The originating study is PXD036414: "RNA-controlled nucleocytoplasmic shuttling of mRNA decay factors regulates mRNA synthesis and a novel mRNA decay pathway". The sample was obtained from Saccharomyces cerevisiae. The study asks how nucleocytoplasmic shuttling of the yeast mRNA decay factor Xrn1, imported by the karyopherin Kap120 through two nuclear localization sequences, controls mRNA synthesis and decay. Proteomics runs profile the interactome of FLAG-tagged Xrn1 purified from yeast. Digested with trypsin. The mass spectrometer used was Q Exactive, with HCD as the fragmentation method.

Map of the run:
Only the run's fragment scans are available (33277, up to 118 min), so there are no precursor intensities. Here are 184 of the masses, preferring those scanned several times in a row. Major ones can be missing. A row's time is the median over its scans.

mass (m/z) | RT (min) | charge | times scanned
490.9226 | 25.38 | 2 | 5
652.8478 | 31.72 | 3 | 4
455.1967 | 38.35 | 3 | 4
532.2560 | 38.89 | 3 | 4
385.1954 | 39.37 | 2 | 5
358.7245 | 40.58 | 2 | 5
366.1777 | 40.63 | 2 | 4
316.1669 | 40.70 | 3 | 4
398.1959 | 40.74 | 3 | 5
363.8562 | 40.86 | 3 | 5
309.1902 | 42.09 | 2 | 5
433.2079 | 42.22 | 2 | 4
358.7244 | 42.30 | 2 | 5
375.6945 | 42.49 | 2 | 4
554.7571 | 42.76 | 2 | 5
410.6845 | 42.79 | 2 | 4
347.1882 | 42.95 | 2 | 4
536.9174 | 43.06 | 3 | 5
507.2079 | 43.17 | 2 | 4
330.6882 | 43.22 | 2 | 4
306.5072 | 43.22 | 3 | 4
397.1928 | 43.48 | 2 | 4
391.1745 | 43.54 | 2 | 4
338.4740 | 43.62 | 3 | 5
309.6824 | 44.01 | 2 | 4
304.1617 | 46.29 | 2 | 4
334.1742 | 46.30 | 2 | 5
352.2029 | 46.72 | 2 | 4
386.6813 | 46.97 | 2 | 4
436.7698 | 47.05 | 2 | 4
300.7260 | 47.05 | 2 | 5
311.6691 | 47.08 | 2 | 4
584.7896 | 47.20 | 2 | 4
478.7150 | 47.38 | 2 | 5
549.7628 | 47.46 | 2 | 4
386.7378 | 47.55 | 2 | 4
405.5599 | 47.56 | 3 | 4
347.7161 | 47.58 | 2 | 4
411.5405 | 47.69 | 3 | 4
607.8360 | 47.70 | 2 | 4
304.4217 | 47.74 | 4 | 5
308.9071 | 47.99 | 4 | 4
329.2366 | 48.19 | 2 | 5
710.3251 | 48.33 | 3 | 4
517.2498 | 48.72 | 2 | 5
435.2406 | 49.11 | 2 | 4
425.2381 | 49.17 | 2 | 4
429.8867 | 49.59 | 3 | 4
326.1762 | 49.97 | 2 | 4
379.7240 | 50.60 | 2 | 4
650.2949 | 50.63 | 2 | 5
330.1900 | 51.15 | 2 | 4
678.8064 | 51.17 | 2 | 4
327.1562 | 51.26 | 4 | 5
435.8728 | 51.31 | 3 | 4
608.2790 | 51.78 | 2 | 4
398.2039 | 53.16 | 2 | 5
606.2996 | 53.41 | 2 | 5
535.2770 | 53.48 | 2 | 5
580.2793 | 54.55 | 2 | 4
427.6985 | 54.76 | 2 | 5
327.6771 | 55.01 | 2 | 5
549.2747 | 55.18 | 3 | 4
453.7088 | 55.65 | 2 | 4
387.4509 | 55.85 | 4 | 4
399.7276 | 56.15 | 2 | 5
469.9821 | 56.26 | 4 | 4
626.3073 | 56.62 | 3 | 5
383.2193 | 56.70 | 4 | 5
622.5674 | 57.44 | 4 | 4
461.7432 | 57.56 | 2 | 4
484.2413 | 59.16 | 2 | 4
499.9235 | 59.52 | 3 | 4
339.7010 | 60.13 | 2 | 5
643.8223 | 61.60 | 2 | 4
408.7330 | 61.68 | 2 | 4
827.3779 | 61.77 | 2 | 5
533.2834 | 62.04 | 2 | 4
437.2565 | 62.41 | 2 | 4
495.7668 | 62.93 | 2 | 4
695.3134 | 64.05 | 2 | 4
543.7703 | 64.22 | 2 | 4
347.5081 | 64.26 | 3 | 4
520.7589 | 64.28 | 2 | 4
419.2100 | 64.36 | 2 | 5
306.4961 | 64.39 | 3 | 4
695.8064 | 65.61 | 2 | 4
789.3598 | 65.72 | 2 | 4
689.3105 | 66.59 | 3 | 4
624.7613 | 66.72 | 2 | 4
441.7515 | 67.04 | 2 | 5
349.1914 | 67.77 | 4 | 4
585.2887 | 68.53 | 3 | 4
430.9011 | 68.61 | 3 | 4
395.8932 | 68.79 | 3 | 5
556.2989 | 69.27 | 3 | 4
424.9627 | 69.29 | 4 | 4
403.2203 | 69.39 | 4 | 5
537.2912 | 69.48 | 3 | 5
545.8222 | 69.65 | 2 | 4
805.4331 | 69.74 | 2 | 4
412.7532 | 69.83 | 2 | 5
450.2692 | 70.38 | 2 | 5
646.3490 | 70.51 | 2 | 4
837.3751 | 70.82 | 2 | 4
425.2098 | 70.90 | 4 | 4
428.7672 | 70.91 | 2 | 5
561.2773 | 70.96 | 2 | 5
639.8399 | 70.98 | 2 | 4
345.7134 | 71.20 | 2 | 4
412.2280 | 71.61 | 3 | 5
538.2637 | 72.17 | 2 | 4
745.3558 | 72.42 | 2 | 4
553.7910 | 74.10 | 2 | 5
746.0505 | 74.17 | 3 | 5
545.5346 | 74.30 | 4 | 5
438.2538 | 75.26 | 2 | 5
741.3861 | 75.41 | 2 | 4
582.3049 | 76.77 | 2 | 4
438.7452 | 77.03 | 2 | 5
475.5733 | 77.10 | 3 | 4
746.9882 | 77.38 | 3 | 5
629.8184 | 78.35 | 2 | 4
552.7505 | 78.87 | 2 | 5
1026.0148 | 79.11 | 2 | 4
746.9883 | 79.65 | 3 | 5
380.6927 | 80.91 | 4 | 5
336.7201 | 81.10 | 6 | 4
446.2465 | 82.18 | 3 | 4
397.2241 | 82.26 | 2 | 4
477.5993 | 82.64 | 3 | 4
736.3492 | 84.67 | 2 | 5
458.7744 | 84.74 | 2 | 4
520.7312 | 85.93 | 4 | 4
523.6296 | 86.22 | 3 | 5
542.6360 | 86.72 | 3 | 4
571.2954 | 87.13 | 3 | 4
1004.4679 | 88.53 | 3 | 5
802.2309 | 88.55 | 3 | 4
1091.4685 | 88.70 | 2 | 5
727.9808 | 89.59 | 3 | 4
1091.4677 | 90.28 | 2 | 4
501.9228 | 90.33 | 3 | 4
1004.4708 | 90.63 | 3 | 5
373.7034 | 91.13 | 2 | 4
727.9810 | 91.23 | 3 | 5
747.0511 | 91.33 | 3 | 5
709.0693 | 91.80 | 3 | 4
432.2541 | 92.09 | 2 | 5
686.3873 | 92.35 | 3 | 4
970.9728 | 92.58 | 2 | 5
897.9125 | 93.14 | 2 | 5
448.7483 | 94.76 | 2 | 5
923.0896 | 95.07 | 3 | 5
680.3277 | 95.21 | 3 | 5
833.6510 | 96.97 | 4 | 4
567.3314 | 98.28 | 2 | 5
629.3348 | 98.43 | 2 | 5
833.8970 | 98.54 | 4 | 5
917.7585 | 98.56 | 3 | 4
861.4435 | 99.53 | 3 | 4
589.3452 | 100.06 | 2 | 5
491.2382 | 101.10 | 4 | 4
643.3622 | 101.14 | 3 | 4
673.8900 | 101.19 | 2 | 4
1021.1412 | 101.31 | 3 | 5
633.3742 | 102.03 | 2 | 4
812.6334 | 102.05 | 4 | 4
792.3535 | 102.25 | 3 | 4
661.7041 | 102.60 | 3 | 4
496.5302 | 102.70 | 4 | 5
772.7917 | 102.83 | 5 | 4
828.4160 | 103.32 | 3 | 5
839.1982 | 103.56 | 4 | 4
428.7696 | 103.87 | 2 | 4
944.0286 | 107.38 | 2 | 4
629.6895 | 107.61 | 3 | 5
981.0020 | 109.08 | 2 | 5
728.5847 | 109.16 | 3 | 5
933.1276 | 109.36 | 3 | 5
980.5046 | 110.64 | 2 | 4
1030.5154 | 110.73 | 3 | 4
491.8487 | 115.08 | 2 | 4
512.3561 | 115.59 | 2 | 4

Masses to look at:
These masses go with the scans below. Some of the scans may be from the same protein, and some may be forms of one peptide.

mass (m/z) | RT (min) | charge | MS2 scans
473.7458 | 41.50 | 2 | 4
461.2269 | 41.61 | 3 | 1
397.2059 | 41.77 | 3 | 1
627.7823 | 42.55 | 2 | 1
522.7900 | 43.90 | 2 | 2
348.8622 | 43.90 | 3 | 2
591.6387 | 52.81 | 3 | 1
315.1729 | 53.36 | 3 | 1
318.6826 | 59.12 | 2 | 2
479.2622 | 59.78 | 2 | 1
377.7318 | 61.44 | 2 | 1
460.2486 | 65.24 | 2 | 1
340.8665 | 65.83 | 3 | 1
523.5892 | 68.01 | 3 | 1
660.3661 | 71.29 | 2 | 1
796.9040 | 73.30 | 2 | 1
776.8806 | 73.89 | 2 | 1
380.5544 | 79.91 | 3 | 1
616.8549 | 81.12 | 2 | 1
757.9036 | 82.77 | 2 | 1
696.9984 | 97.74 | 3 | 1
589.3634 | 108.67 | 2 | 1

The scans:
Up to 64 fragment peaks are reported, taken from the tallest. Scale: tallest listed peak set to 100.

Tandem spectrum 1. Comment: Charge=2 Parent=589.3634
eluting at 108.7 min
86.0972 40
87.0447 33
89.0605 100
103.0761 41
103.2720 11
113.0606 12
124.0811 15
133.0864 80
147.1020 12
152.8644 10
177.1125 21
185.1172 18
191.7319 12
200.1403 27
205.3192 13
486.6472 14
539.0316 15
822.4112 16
Peak identities: none made
Candidates: no confident match

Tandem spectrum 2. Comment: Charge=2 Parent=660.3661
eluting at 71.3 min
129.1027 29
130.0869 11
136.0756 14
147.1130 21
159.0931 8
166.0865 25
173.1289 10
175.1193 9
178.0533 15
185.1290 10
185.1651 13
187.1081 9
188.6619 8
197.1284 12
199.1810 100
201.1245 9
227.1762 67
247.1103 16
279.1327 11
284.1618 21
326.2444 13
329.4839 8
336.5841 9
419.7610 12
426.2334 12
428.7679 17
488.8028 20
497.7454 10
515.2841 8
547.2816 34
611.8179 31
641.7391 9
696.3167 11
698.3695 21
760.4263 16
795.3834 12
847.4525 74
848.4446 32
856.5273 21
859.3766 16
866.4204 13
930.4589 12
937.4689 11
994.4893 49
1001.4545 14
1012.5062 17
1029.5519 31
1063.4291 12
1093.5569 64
Peak identities:
147.1130 y1
760.4263 y7
847.4525 y8
994.4893 y9
497.7454 y9(2+)
1093.5569 y10
547.2816 y10(2+)
227.1762 b2
326.2444 b3
129.1027 y1-H2O
130.0869 y1-NH3
1029.5519 y10-CH4SO
515.2841 y10-CH4SO(2+)
199.1810 a2
247.1103 int. VM[+15.9949]
Candidates: {"IIVM[+15.9949]SATLQAEK": "90%"}
From: Probable ATP-dependent RNA helicase DHR2 (DHR2, P36009)

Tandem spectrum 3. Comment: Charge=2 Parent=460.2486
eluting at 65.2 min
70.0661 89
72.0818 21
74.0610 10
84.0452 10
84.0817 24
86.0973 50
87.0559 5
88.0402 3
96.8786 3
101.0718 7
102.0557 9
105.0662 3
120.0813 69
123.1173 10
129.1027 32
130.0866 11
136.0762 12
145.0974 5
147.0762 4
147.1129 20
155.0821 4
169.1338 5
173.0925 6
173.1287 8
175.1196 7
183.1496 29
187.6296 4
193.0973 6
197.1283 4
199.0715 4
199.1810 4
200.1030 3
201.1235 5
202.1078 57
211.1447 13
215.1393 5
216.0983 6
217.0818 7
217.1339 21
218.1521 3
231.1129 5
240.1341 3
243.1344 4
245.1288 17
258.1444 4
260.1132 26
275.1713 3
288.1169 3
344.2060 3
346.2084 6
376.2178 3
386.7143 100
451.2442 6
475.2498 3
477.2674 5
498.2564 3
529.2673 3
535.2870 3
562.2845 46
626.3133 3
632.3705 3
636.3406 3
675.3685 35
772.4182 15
Peak identities:
147.1129 y1
275.1713 y2
346.2084 y3
475.2498 y4
562.2845 y5
675.3685 y6
772.4182 y7
386.7143 y7(2+)
245.1288 b2
129.1027 y1-H2O
130.0866 y1-NH3
258.1444 y2-NH3
217.1339 a2
451.2442 precursor-H2O(2+)
173.1287 int. IS-CO
183.1496 int. PI-CO
199.0715 int. SE-H2O
200.1030 int. AQ
201.1235 int. IS
211.1447 int. PI
217.0818 int. SE
288.1169 int. SEA
498.2564 int. PISEA
626.3133 int. PISEAQ
70.0661 immonium P
84.0452 immonium E-H2O
84.0817 immonium K-NH3
86.0973 immonium L/I
101.0718 immonium Q
102.0557 immonium E
120.0813 immonium F
Candidates: {"FPISEAQK": "99%"}
From: Ribosomal RNA-processing protein 12 (RRP12, Q12754)

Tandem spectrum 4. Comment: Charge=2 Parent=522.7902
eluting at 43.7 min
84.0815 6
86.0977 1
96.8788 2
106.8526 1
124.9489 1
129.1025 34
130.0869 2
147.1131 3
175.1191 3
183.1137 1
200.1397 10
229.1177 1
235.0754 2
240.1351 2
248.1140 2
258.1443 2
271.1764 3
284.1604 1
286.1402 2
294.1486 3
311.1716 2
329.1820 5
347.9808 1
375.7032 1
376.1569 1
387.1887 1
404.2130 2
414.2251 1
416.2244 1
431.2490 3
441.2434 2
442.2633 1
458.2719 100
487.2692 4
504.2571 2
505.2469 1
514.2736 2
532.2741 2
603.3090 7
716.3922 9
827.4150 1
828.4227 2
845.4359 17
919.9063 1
Peak identities:
147.1131 y1
404.2130 y3
532.2741 y4
603.3090 y5
716.3922 y6
845.4359 y7
487.2692 y8(2+)
200.1397 b2
329.1820 b3
442.2633 b4
129.1025 y1-H2O
130.0869 y1-NH3
258.1443 y2-H2O
387.1887 y3-NH3
827.4150 y7-H2O
183.1137 b2-NH3
311.1716 b3-H2O
514.2736 precursor-NH3(2+)
441.2434 int. IAQQ
84.0815 immonium K-NH3
86.0977 immonium L/I
Candidates: {"AKEIAQQEK": "99%"}
From: RNA polymerase-associated protein RTF1 (RTF1, P53064)

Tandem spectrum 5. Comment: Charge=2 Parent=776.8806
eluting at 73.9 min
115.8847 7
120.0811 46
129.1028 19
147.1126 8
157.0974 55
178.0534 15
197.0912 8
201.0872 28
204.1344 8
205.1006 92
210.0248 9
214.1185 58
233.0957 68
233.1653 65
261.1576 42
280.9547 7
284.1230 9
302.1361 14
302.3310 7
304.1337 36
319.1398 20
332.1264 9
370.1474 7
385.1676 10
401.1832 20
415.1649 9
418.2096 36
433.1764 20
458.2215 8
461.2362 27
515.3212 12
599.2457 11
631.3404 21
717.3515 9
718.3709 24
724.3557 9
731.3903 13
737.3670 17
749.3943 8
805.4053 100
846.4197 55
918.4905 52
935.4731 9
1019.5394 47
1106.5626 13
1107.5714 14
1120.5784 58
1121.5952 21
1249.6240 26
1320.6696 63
Peak identities:
147.1126 y1
261.1576 y2
461.2362 y4
631.3404 y6
718.3709 y7
805.4053 y8
918.4905 y9
1019.5394 y10
1120.5784 y11
1249.6240 y12
1320.6696 y13
233.0957 b2
304.1337 b3
433.1764 b4
129.1028 y1-H2O
717.3515 y14-H2O(2+)
415.1649 b4-H2O
205.1006 a2
201.0872 int. AE
284.1230 int. AET-H2O
302.1361 int. AET
332.1264 int. MAE
Candidates: {"TMAETTISSGLAENK": "99%"}
From: Ribosomal RNA-processing protein 12 (RRP12, Q12754)

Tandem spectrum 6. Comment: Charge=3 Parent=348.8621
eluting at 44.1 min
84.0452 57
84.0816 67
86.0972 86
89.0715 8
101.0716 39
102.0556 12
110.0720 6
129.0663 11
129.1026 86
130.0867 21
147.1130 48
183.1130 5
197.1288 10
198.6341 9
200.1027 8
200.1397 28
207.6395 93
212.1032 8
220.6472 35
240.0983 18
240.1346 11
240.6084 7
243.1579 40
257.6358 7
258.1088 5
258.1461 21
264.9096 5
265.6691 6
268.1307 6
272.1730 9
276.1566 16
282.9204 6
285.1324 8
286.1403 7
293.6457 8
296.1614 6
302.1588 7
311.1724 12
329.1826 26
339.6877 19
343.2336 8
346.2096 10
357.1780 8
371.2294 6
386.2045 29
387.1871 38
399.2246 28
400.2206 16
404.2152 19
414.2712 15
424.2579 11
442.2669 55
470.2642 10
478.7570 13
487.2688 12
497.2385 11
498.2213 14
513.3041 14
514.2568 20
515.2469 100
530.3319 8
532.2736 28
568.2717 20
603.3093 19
Same neutral mass as scan 4, at another charge and at about the same time. Shared peaks include scan 4's b2, b3, b4, y1, y3, y4, y5 and y8(2+).
Peak identities:
147.1130 y1
276.1566 y2
404.2152 y3
532.2736 y4
603.3093 y5
302.1588 y5(2+)
487.2688 y8(2+)
200.1397 b2
329.1826 b3
442.2669 b4
513.3041 b5
129.1026 y1-H2O
130.0867 y1-NH3
258.1461 y2-H2O
386.2045 y3-H2O
387.1871 y3-NH3
515.2469 y4-NH3
257.6358 y4-H2O(2+)
293.6457 y5-NH3(2+)
478.7570 y8-NH3(2+)
183.1130 b2-NH3
311.1724 b3-H2O
424.2579 b4-H2O
414.2712 a4
200.1027 int. AQ
240.0983 int. QE-H2O
258.1088 int. QE
371.2294 int. KEI
84.0452 immonium E-H2O
84.0816 immonium K-NH3
86.0972 immonium L/I
101.0716 immonium Q
102.0556 immonium E
Candidates: {"AKEIAQQEK": "99%"}
From: RNA polymerase-associated protein RTF1 (RTF1, P53064)

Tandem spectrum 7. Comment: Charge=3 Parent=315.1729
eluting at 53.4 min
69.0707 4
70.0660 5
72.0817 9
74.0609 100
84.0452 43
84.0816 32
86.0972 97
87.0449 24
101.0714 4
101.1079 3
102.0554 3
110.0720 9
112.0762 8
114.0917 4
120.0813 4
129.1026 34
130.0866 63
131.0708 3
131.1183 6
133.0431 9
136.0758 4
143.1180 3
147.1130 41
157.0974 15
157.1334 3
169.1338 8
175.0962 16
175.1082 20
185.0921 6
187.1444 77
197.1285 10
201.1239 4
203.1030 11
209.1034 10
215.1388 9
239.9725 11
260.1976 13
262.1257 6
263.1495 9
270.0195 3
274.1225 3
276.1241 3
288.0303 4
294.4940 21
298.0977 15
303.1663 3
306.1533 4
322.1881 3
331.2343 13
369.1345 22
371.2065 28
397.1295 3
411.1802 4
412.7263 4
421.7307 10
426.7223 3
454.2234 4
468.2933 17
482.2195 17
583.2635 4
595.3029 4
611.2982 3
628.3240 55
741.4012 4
Peak identities:
147.1130 y1
74.0609 y1(2+)
260.1976 y2
331.2343 y3
468.2933 y4
628.3240 y5
741.4012 y6
371.2065 y6(2+)
421.7307 y7(2+)
203.1030 b2
129.1026 y1-H2O
130.0866 y1-NH3
611.2982 y5-NH3
306.1533 y5-NH3(2+)
412.7263 y7-H2O(2+)
185.0921 b2-H2O
175.1082 a2
187.1444 int. TI-CO
197.1285 int. TI-H2O
209.1034 int. HA
215.1388 int. TI
274.1225 int. IC[+57.0215]
298.0977 int. C[+57.0215]H
322.1881 int. HAL
369.1345 int. C[+57.0215]HA
411.1802 int. IC[+57.0215]H
482.2195 int. IC[+57.0215]HA
84.0816 immonium K-NH3
86.0972 immonium L/I
101.1079 immonium K
110.0720 immonium H
133.0431 immonium C(cam)
Candidates: {"TTIC[+57.0215]HALK": "99%"}
From: Ribosomal RNA-processing protein 12 (RRP12, Q12754)

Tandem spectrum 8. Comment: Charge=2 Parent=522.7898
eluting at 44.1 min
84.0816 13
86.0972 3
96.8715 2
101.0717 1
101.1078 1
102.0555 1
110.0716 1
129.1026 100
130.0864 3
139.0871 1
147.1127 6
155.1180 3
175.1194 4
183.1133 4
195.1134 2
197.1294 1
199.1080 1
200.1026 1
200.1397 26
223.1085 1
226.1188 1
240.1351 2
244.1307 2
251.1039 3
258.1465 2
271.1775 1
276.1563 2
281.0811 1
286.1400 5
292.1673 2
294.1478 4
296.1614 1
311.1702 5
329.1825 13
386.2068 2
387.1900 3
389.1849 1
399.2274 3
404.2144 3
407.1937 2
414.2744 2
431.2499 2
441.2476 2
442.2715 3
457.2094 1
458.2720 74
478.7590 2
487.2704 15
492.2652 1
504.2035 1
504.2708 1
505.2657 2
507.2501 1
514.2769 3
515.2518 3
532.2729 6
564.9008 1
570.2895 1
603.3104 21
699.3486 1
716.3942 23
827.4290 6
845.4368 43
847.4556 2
The same neutral mass as scan 6, in a different charge state and at about the same time. Shared peaks include scan 6's b3, b4, y1, y2, y3, y4, y5 and y8(2+).
Peak identities:
147.1127 y1
276.1563 y2
404.2144 y3
532.2729 y4
603.3104 y5
716.3942 y6
845.4368 y7
487.2704 y8(2+)
200.1397 b2
329.1825 b3
442.2715 b4
129.1026 y1-H2O
130.0864 y1-NH3
258.1465 y2-H2O
386.2068 y3-H2O
387.1900 y3-NH3
515.2518 y4-NH3
827.4290 y7-H2O
478.7590 y8-NH3(2+)
183.1133 b2-NH3
311.1702 b3-H2O
414.2744 a4
514.2769 precursor-NH3(2+)
200.1026 int. AQ
441.2476 int. IAQQ
84.0816 immonium K-NH3
86.0972 immonium L/I
101.0717 immonium Q
101.1078 immonium K
102.0555 immonium E
Candidates: {"AKEIAQQEK": "99%"}
From: RNA polymerase-associated protein RTF1 (RTF1, P53064)

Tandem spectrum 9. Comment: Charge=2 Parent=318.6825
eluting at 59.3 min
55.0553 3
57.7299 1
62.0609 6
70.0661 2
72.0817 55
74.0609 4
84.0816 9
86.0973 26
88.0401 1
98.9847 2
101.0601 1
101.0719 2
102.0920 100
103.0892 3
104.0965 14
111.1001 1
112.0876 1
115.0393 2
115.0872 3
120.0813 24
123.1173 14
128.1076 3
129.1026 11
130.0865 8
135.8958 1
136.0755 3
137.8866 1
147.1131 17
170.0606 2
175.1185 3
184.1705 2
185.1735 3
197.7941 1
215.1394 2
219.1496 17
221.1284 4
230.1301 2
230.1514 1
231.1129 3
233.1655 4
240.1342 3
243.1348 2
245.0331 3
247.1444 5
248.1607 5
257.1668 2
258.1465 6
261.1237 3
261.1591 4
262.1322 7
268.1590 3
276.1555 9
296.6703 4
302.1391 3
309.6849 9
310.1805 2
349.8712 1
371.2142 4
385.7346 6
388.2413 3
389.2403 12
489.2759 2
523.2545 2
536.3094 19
Peak identities: none made
Candidates: no confident match

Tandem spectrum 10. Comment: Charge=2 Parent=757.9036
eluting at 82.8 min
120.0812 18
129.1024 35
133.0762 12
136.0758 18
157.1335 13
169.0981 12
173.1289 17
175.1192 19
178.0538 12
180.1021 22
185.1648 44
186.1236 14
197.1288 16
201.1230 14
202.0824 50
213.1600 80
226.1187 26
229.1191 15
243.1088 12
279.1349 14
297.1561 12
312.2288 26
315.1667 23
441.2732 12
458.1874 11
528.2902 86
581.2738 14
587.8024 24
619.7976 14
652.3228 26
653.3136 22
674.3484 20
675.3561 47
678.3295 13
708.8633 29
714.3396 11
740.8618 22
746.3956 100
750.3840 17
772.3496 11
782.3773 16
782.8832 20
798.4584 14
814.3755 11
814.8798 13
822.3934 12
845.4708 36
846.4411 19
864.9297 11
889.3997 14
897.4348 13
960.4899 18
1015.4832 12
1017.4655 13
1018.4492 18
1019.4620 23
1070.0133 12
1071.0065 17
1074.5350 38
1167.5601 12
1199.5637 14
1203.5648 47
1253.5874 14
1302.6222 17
Peak identities:
175.1192 y1
528.2902 y5
675.3561 y6
746.3956 y7
845.4708 y8
960.4899 y9
1074.5350 y10
213.1600 b2
312.2288 b3
441.2732 b4
653.3136 b6-NH3
185.1648 a2
169.0981 int. PA
201.1230 int. VE-CO
229.1191 int. VE
458.1874 int. VEND
120.0812 immonium F
Candidates: {"VLVENDVAFPANAR": "99%"}
From: Inner nuclear membrane protein HEH2 (HEH2, Q03281)

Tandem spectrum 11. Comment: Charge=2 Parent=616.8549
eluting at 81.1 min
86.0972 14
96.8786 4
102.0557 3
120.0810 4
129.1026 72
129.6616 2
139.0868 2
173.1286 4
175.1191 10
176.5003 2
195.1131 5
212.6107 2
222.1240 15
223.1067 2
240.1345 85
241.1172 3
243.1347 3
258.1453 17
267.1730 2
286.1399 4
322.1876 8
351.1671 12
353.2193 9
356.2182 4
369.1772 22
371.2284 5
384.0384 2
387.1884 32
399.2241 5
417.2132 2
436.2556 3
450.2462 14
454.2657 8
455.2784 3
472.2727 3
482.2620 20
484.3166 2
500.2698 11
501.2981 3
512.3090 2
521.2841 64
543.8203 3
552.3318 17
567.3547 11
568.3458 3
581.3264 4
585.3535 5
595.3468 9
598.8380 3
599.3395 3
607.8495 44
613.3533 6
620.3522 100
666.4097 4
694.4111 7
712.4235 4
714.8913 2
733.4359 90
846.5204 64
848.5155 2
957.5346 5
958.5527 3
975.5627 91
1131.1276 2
Peak identities:
175.1191 y1
322.1876 y2
450.2462 y3
521.2841 y4
620.3522 y5
733.4359 y6
846.5204 y7
975.5627 y8
552.3318 y9(2+)
258.1453 b2
387.1884 b3
500.2698 b4
613.3533 b5
712.4235 b6
543.8203 y9-NH3(2+)
240.1345 b2-H2O
241.1172 b2-NH3
369.1772 b3-H2O
482.2620 b4-H2O
595.3468 b5-H2O
694.4111 b6-H2O
102.0557 a1
607.8495 precursor-H2O(2+)
243.1347 int. EL
353.2193 int. KEL-H2O
356.2182 int. ELL
371.2284 int. KEL
484.3166 int. KELL
86.0972 immonium L/I
120.0810 immonium F
Candidates: {"EKELLVAQFR": "99%"}
From: RNA polymerase-associated protein RTF1 (RTF1, P53064)

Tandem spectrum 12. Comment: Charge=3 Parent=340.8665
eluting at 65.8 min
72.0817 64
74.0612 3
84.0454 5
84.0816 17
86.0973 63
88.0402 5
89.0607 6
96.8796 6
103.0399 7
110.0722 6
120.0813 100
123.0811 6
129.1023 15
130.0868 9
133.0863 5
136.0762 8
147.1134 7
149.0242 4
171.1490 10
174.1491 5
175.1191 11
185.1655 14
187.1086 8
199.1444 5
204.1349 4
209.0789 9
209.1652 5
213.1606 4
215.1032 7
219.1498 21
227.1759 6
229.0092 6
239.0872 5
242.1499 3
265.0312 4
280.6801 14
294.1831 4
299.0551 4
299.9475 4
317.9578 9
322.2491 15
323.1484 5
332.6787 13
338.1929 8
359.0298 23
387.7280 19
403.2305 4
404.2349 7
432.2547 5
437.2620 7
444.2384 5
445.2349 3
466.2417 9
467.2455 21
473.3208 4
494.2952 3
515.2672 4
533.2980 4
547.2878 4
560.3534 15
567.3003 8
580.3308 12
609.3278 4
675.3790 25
Peak identities:
147.1134 y1
74.0612 y1(2+)
473.3208 y4
560.3534 y5
280.6801 y5(2+)
675.3790 y6
338.1929 y6(2+)
387.7280 y7(2+)
437.2620 y8(2+)
129.1023 y1-H2O
130.0868 y1-NH3
219.1498 a2
171.1490 int. VV-CO
187.1086 int. VD-CO
199.1444 int. VV
215.1032 int. VD
72.0817 immonium V
84.0816 immonium K-NH3
86.0973 immonium L/I
88.0402 immonium D
120.0813 immonium F
Candidates: {"FVVDSGLRK": "99%"}
From: Probable ATP-dependent RNA helicase DHR2 (DHR2, P36009)

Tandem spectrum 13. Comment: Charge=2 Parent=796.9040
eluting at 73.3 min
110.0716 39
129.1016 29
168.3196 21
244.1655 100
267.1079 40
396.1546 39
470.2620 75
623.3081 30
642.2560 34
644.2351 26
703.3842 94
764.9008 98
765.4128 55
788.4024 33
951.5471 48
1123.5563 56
Peak identities:
244.1655 y2
470.2620 y4
951.5471 y9
267.1079 b2
396.1546 b3
642.2560 b5
1123.5563 b10
129.1016 y1-H2O
764.9008 precursor-CH4SO(2+)
788.4024 precursor-NH3(2+)
110.0716 immonium H
Candidates: {"HEEVM[+15.9949]PLTAVPEPK": "90%"}
From: Ribosome biogenesis protein ERB1 (ERB1, Q04660)

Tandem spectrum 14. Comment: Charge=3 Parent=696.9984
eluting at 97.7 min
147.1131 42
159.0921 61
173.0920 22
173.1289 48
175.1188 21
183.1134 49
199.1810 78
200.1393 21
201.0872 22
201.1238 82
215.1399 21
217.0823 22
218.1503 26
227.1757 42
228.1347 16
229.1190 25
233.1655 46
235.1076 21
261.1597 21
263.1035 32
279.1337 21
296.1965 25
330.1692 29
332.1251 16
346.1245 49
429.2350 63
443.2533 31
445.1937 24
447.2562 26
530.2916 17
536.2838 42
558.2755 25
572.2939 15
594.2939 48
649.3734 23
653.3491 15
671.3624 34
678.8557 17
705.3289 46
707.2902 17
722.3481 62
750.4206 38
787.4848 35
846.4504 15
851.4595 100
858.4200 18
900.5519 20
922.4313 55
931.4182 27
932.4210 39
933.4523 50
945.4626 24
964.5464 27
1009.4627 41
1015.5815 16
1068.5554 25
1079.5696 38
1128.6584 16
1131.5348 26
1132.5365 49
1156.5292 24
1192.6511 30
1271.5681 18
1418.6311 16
Peak identities:
147.1131 y1
218.1503 y2
447.2562 y4
594.2939 y5
722.3481 y6
922.4313 y8
1009.4627 y9
1156.5292 y10
1271.5681 y11
1418.6311 y12
227.1757 b2
443.2533 b4
572.2939 b5
671.3624 b6
933.4523 b8
200.1393 y2-H2O
201.1238 y2-NH3
530.2916 y5-CH4SO
705.3289 y6-NH3
945.4626 y9-CH4SO
296.1965 b3-H2O
653.3491 b6-H2O
199.1810 a2
330.1692 int. LSE
346.1245 int. SEE
445.1937 int. SEEV
Candidates: {"LLSEEVFDFSAEQM[+15.9949]TQAK": "99%"}
From: Exportin-1 (CRM1, P30822)

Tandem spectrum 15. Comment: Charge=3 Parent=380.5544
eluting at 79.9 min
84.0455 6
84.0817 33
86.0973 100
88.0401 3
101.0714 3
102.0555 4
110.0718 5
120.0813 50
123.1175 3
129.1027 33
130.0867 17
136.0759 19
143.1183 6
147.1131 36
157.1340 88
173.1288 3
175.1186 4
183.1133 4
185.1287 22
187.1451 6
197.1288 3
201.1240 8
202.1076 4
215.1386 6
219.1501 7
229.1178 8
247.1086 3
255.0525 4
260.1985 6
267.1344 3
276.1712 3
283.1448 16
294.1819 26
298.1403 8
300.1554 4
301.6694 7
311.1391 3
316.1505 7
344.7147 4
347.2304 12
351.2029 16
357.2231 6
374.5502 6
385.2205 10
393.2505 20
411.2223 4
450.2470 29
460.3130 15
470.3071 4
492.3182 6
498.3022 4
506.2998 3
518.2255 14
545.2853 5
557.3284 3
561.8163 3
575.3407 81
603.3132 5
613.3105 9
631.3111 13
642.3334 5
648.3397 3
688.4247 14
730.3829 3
Peak identities:
147.1131 y1
294.1819 y2
393.2505 y3
197.1288 y3(2+)
492.3182 y4
506.2998 y8(2+)
648.3397 b5
129.1027 y1-H2O
130.0867 y1-NH3
276.1712 y2-H2O
518.2255 b4-NH3
631.3111 b5-NH3
730.3829 b6-NH3
101.0714 a1
374.5502 precursor-H2O(3+)
84.0455 immonium Q-NH3
84.0817 immonium K-NH3
86.0973 immonium L/I
88.0401 immonium D
120.0813 immonium F
136.0759 immonium Y
Candidates: {"QYKDLVVFK": "99%"}
From: Exportin-1 (CRM1, P30822)

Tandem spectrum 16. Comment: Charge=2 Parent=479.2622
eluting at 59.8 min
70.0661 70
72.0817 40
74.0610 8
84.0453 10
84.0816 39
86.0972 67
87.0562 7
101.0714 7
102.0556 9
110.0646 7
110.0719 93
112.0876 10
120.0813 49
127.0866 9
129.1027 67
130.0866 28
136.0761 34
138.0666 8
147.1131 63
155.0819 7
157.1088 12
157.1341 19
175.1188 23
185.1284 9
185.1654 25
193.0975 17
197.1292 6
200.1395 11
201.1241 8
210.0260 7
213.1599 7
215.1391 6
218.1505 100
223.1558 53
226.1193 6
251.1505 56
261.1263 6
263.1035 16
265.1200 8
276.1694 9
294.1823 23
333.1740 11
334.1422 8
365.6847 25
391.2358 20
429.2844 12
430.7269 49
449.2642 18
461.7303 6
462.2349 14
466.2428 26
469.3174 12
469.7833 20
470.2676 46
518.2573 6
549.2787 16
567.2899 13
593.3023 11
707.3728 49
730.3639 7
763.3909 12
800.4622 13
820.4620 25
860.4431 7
Peak identities:
147.1131 y1
294.1823 y2
391.2358 y3
707.3728 y6
820.4620 y7
251.1505 b2
567.2899 b5
129.1027 y1-H2O
130.0866 y1-NH3
276.1694 y2-H2O
549.2787 b5-H2O
223.1558 a2
197.1292 int. LT-H2O
215.1391 int. LT
70.0661 immonium P
74.0610 immonium T
84.0453 immonium Q-NH3
84.0816 immonium K-NH3
86.0972 immonium L/I
101.0714 immonium Q
110.0719 immonium H
120.0813 immonium F
Candidates: {"HLTQSPFK": "99%"}
From: Ribosome biogenesis protein ERB1 (ERB1, Q04660)

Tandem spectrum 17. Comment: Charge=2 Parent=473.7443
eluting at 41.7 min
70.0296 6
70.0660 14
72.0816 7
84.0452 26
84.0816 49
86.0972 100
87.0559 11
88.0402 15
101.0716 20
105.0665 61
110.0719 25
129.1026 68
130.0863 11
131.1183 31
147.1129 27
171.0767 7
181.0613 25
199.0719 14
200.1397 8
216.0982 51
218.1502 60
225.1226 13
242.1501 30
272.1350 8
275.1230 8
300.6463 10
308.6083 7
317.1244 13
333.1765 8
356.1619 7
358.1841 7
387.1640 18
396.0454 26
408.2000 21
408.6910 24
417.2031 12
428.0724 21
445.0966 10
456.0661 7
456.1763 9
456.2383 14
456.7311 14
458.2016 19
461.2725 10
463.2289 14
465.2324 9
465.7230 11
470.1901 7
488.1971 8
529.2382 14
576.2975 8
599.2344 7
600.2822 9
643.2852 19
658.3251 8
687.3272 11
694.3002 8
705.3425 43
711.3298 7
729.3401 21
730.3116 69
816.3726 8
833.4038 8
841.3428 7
Peak identities:
147.1129 y1
218.1502 y2
333.1765 y3
461.2725 y4
576.2975 y5
705.3425 y6
833.4038 y7
417.2031 y7(2+)
242.1501 b2
729.3401 b6
129.1026 y1-H2O
130.0863 y1-NH3
200.1397 y2-H2O
687.3272 y6-H2O
816.3726 y7-NH3
408.2000 y7-H2O(2+)
408.6910 y7-NH3(2+)
225.1226 b2-NH3
711.3298 b6-H2O
465.2324 precursor-NH3(2+)
488.1971 int. EDKD
84.0452 immonium E-H2O
84.0816 immonium K-NH3
86.0972 immonium L/I
88.0402 immonium D
101.0716 immonium Q
Candidates: {"LQEDKDAK": "99%"}
From: RNA polymerase-associated protein RTF1 (RTF1, P53064)

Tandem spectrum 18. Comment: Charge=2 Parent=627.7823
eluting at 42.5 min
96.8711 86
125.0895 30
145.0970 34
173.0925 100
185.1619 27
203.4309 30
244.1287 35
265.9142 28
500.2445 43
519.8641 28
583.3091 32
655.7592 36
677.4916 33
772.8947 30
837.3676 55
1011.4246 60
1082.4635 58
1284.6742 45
Peak identities:
837.3676 y8
1011.4246 y10
1082.4635 y11
173.0925 b2
244.1287 b3
145.0970 a2
Candidates: {"TAASSTSSSN[+0.9840]ANR": "50%", "TAASSTSSSNAN[+0.9840]R": "20%"}
The fragments leave the site open.
From: RNA-binding protein SRO9 (SRO9, P25567), if the peptide is right

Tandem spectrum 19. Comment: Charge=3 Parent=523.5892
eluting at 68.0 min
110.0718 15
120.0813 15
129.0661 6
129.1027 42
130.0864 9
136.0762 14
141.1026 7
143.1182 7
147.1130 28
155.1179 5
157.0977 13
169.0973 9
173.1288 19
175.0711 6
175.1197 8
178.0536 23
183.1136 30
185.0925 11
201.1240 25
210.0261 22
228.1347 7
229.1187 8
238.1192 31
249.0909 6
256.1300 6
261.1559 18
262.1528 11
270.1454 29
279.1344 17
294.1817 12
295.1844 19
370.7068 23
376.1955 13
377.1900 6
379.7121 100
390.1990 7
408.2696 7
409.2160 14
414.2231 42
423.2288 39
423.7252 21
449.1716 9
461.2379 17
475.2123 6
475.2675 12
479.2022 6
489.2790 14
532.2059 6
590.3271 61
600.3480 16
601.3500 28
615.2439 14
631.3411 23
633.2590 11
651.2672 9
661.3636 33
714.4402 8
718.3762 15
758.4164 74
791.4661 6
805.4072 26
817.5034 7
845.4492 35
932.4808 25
Relative to scan 5, this peptide measures about 16.00 Da heavier. Shared peaks include that scan's y1, y2, y4, y6, y7 and y8. Moved by the same mass: scan 5's b2 to 249.0909, b4 to 449.1716.
Peak identities:
147.1130 y1
261.1559 y2
390.1990 y3
461.2379 y4
631.3411 y6
718.3762 y7
805.4072 y8
249.0909 b2
449.1716 b4
651.2672 b6
129.1027 y1-H2O
130.0864 y1-NH3
185.0925 b2-CH4SO
256.1300 b3-CH4SO
532.2059 b5-H2O
633.2590 b6-H2O
Candidates: {"TM[+15.9949]AETTISSGLAENK": "99%"}
From: Ribosomal RNA-processing protein 12 (RRP12, Q12754)
Further peaks fit a co-eluting peptide: LSSPATLNSR [z=2] - y1 175.1197, b2 201.1240, y2 262.1528, y3 376.1955, y4 489.2790, y5 590.3271, y6 661.3636, y7 758.4164, y8 845.4492, y9 932.4808

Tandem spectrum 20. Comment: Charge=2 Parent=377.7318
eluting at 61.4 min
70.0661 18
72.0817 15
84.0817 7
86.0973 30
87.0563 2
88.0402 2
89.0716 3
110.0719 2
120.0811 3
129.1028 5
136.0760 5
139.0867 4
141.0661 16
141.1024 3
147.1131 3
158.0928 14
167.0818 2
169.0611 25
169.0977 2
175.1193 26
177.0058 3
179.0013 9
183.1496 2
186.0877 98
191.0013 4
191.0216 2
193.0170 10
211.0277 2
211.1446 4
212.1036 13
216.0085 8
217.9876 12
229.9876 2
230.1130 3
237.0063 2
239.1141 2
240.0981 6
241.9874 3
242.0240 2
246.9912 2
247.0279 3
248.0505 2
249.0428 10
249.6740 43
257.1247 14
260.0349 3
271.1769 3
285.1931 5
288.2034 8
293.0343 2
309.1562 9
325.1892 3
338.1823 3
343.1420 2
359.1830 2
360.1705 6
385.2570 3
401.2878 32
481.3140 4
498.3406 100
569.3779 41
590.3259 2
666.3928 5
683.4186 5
Peak identities:
175.1193 y1
288.2034 y2
401.2878 y3
498.3406 y4
249.6740 y4(2+)
569.3779 y5
285.1931 y5(2+)
683.4186 y6
186.0877 b2
257.1247 b3
271.1769 y2-NH3
481.3140 y4-NH3
666.3928 y6-NH3
169.0611 b2-NH3
239.1141 b3-H2O
240.0981 b3-NH3
158.0928 a2
141.1024 int. AP-CO
169.0977 int. AP
183.1496 int. PL-CO
211.1446 int. PL
70.0661 immonium P
86.0973 immonium L/I
87.0563 immonium N
Candidates: {"ANAPLIR": "99%"}
From: Ribosomal RNA-processing protein 12 (RRP12, Q12754)

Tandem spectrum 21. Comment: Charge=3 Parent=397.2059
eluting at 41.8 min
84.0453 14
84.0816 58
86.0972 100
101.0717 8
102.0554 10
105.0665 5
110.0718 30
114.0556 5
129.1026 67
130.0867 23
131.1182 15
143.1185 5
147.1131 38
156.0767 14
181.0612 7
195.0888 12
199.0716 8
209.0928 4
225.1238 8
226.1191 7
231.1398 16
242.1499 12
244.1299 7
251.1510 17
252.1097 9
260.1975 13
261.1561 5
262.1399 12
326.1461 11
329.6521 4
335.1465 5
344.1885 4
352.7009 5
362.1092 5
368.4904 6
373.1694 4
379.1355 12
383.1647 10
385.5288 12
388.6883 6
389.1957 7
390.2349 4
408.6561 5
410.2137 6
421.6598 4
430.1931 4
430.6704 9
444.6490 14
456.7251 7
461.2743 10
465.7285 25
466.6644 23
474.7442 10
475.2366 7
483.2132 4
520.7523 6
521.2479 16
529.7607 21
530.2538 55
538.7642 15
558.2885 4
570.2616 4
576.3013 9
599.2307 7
Relative to scan 17, this peptide measures about 243.12 Da heavier. Shared peaks include that scan's b2 and y1. Moved by the same mass, divided by the ion's charge: scan 17's y2 to 461.2743 (y4 here), y3 to 576.3013 (y5 here), y7(2+) to 538.7642 (y9(2+) here).
Peak identities:
147.1131 y1
262.1399 y2
390.2349 y3
461.2743 y4
231.1398 y4(2+)
576.3013 y5
352.7009 y6(2+)
410.2137 y7(2+)
538.7642 y9(2+)
242.1499 b2
129.1026 y1-H2O
130.0867 y1-NH3
244.1299 y2-H2O
558.2885 y5-H2O
344.1885 y6-NH3(2+)
465.7285 y8-H2O(2+)
529.7607 y9-H2O(2+)
530.2538 y9-NH3(2+)
225.1238 b2-NH3
373.1694 int. EDK
430.1931 int. DKDA
84.0453 immonium E-H2O
84.0816 immonium K-NH3
86.0972 immonium L/I
101.0717 immonium Q
102.0554 immonium E
Candidates: {"LQEDKDAKDK": "99%"}
From: RNA polymerase-associated protein RTF1 (RTF1, P53064)

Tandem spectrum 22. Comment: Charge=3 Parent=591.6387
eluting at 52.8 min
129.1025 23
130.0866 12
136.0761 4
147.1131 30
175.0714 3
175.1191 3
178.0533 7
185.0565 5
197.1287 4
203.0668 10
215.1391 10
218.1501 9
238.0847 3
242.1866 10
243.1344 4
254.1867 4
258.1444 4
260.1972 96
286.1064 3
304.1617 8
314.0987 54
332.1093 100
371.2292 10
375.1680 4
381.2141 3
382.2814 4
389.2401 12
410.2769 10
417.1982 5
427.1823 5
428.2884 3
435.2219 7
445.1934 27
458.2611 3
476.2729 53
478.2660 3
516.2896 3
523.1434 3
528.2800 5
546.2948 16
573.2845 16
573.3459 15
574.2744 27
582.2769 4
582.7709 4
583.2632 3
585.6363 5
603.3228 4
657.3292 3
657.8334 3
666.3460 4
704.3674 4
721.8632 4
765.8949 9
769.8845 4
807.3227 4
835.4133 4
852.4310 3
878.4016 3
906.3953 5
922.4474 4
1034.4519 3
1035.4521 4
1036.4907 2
Peak identities:
147.1131 y1
218.1501 y2
666.3460 y11(2+)
765.8949 y13(2+)
243.1344 b2
129.1025 y1-H2O
130.0866 y1-NH3
657.8334 y11-NH3(2+)
721.8632 y12-NH3(2+)
215.1391 a2
585.6363 precursor-H2O(3+)
Candidates: {"EIAQQEKLQEDKDAK": "90%"}
From: RNA polymerase-associated protein RTF1 (RTF1, P53064)

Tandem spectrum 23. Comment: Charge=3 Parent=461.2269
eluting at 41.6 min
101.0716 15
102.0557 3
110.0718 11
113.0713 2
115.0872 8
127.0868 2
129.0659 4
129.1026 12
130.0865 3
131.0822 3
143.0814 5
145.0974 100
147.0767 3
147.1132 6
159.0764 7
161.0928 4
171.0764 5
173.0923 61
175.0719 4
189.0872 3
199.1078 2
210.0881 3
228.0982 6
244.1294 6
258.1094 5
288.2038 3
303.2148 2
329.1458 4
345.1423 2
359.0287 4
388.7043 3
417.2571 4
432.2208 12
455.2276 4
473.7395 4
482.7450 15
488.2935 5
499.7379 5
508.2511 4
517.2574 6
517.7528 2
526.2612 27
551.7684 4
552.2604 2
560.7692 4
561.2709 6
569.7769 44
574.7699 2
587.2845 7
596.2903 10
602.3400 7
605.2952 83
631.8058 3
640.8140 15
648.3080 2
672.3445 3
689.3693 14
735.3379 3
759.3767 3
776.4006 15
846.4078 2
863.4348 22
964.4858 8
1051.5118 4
Peak identities:
147.1132 y1
303.2148 y2
417.2571 y3
488.2935 y4
602.3400 y5
689.3693 y6
776.4006 y7
388.7043 y7(2+)
863.4348 y8
432.2208 y8(2+)
964.4858 y9
482.7450 y9(2+)
1051.5118 y10
526.2612 y10(2+)
569.7769 y11(2+)
605.2952 y12(2+)
640.8140 y13(2+)
173.0923 b2
244.1294 b3
129.1026 y1-H2O
130.0865 y1-NH3
672.3445 y6-NH3
759.3767 y7-NH3
846.4078 y8-NH3
473.7395 y9-H2O(2+)
517.2574 y10-H2O(2+)
517.7528 y10-NH3(2+)
560.7692 y11-H2O(2+)
596.2903 y12-H2O(2+)
631.8058 y13-H2O(2+)
145.0974 a2
455.2276 precursor-H2O(3+)
115.0872 int. AA-CO
131.0822 int. AS-CO
143.0814 int. AA
147.0767 int. SS-CO
159.0764 int. AS
161.0928 int. ST-CO
171.0764 int. ST-H2O
175.0719 int. SS
189.0872 int. ST
Candidates: {"TAASSTSSSNANRK": "99%"}
From: RNA-binding protein SRO9 (SRO9, P25567)

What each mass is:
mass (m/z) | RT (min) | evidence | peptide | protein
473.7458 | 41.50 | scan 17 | LQEDKDAK | RTF1
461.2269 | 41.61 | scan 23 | TAASSTSSSNANRK | SRO9
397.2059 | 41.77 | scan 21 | LQEDKDAKDK | RTF1
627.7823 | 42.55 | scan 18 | TAASSTSSSN[+0.9840]ANR (uncertain) | SRO9, if the peptide is right
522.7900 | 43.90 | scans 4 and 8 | AKEIAQQEK | RTF1
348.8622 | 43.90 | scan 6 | AKEIAQQEK | RTF1
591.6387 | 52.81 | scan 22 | EIAQQEKLQEDKDAK | RTF1
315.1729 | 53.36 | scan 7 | TTIC[+57.0215]HALK | RRP12
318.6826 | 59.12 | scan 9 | unlabelled | -
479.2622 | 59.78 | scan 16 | HLTQSPFK | ERB1
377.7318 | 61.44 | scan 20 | ANAPLIR | RRP12
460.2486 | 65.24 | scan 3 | FPISEAQK | RRP12
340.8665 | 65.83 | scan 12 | FVVDSGLRK | DHR2
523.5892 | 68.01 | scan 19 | TM[+15.9949]AETTISSGLAENK | RRP12
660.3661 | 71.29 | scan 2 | IIVM[+15.9949]SATLQAEK | DHR2
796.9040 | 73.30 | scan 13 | HEEVM[+15.9949]PLTAVPEPK | ERB1
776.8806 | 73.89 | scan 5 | TMAETTISSGLAENK | RRP12
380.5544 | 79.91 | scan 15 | QYKDLVVFK | CRM1
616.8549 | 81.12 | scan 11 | EKELLVAQFR | RTF1
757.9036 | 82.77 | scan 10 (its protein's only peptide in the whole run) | VLVENDVAFPANAR | HEH2 (rests on one peptide)
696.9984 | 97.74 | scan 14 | LLSEEVFDFSAEQM[+15.9949]TQAK | CRM1
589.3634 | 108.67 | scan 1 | unlabelled | -

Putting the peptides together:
- Scans 2 and 12: 2 peptides of Probable ATP-dependent RNA helicase DHR2 (DHR2, P36009). These scans cover residues 232-243 and 374-382 of its 735 residues.
- Scans 3, 5, 7, 19 and 20: 4 peptides of Ribosomal RNA-processing protein 12 (RRP12, Q12754). These scans cover residues 123-129, 293-307, 602-609 and 633-640 of its 1228 residues.
- Scans 4, 6, 8, 11, 17, 21 and 22: 5 peptides of RNA polymerase-associated protein RTF1 (RTF1, P53064). These scans cover residues 509-527 and 529-538 of its 558 residues.
- Scans 13 and 16: 2 peptides of Ribosome biogenesis protein ERB1 (ERB1, Q04660). These scans cover residues 250-263 and 629-636 of its 807 residues.
- Scans 14 and 15: 2 peptides of Exportin-1 (CRM1, P30822). These scans cover residues 161-178 and 1021-1029 of its 1084 residues.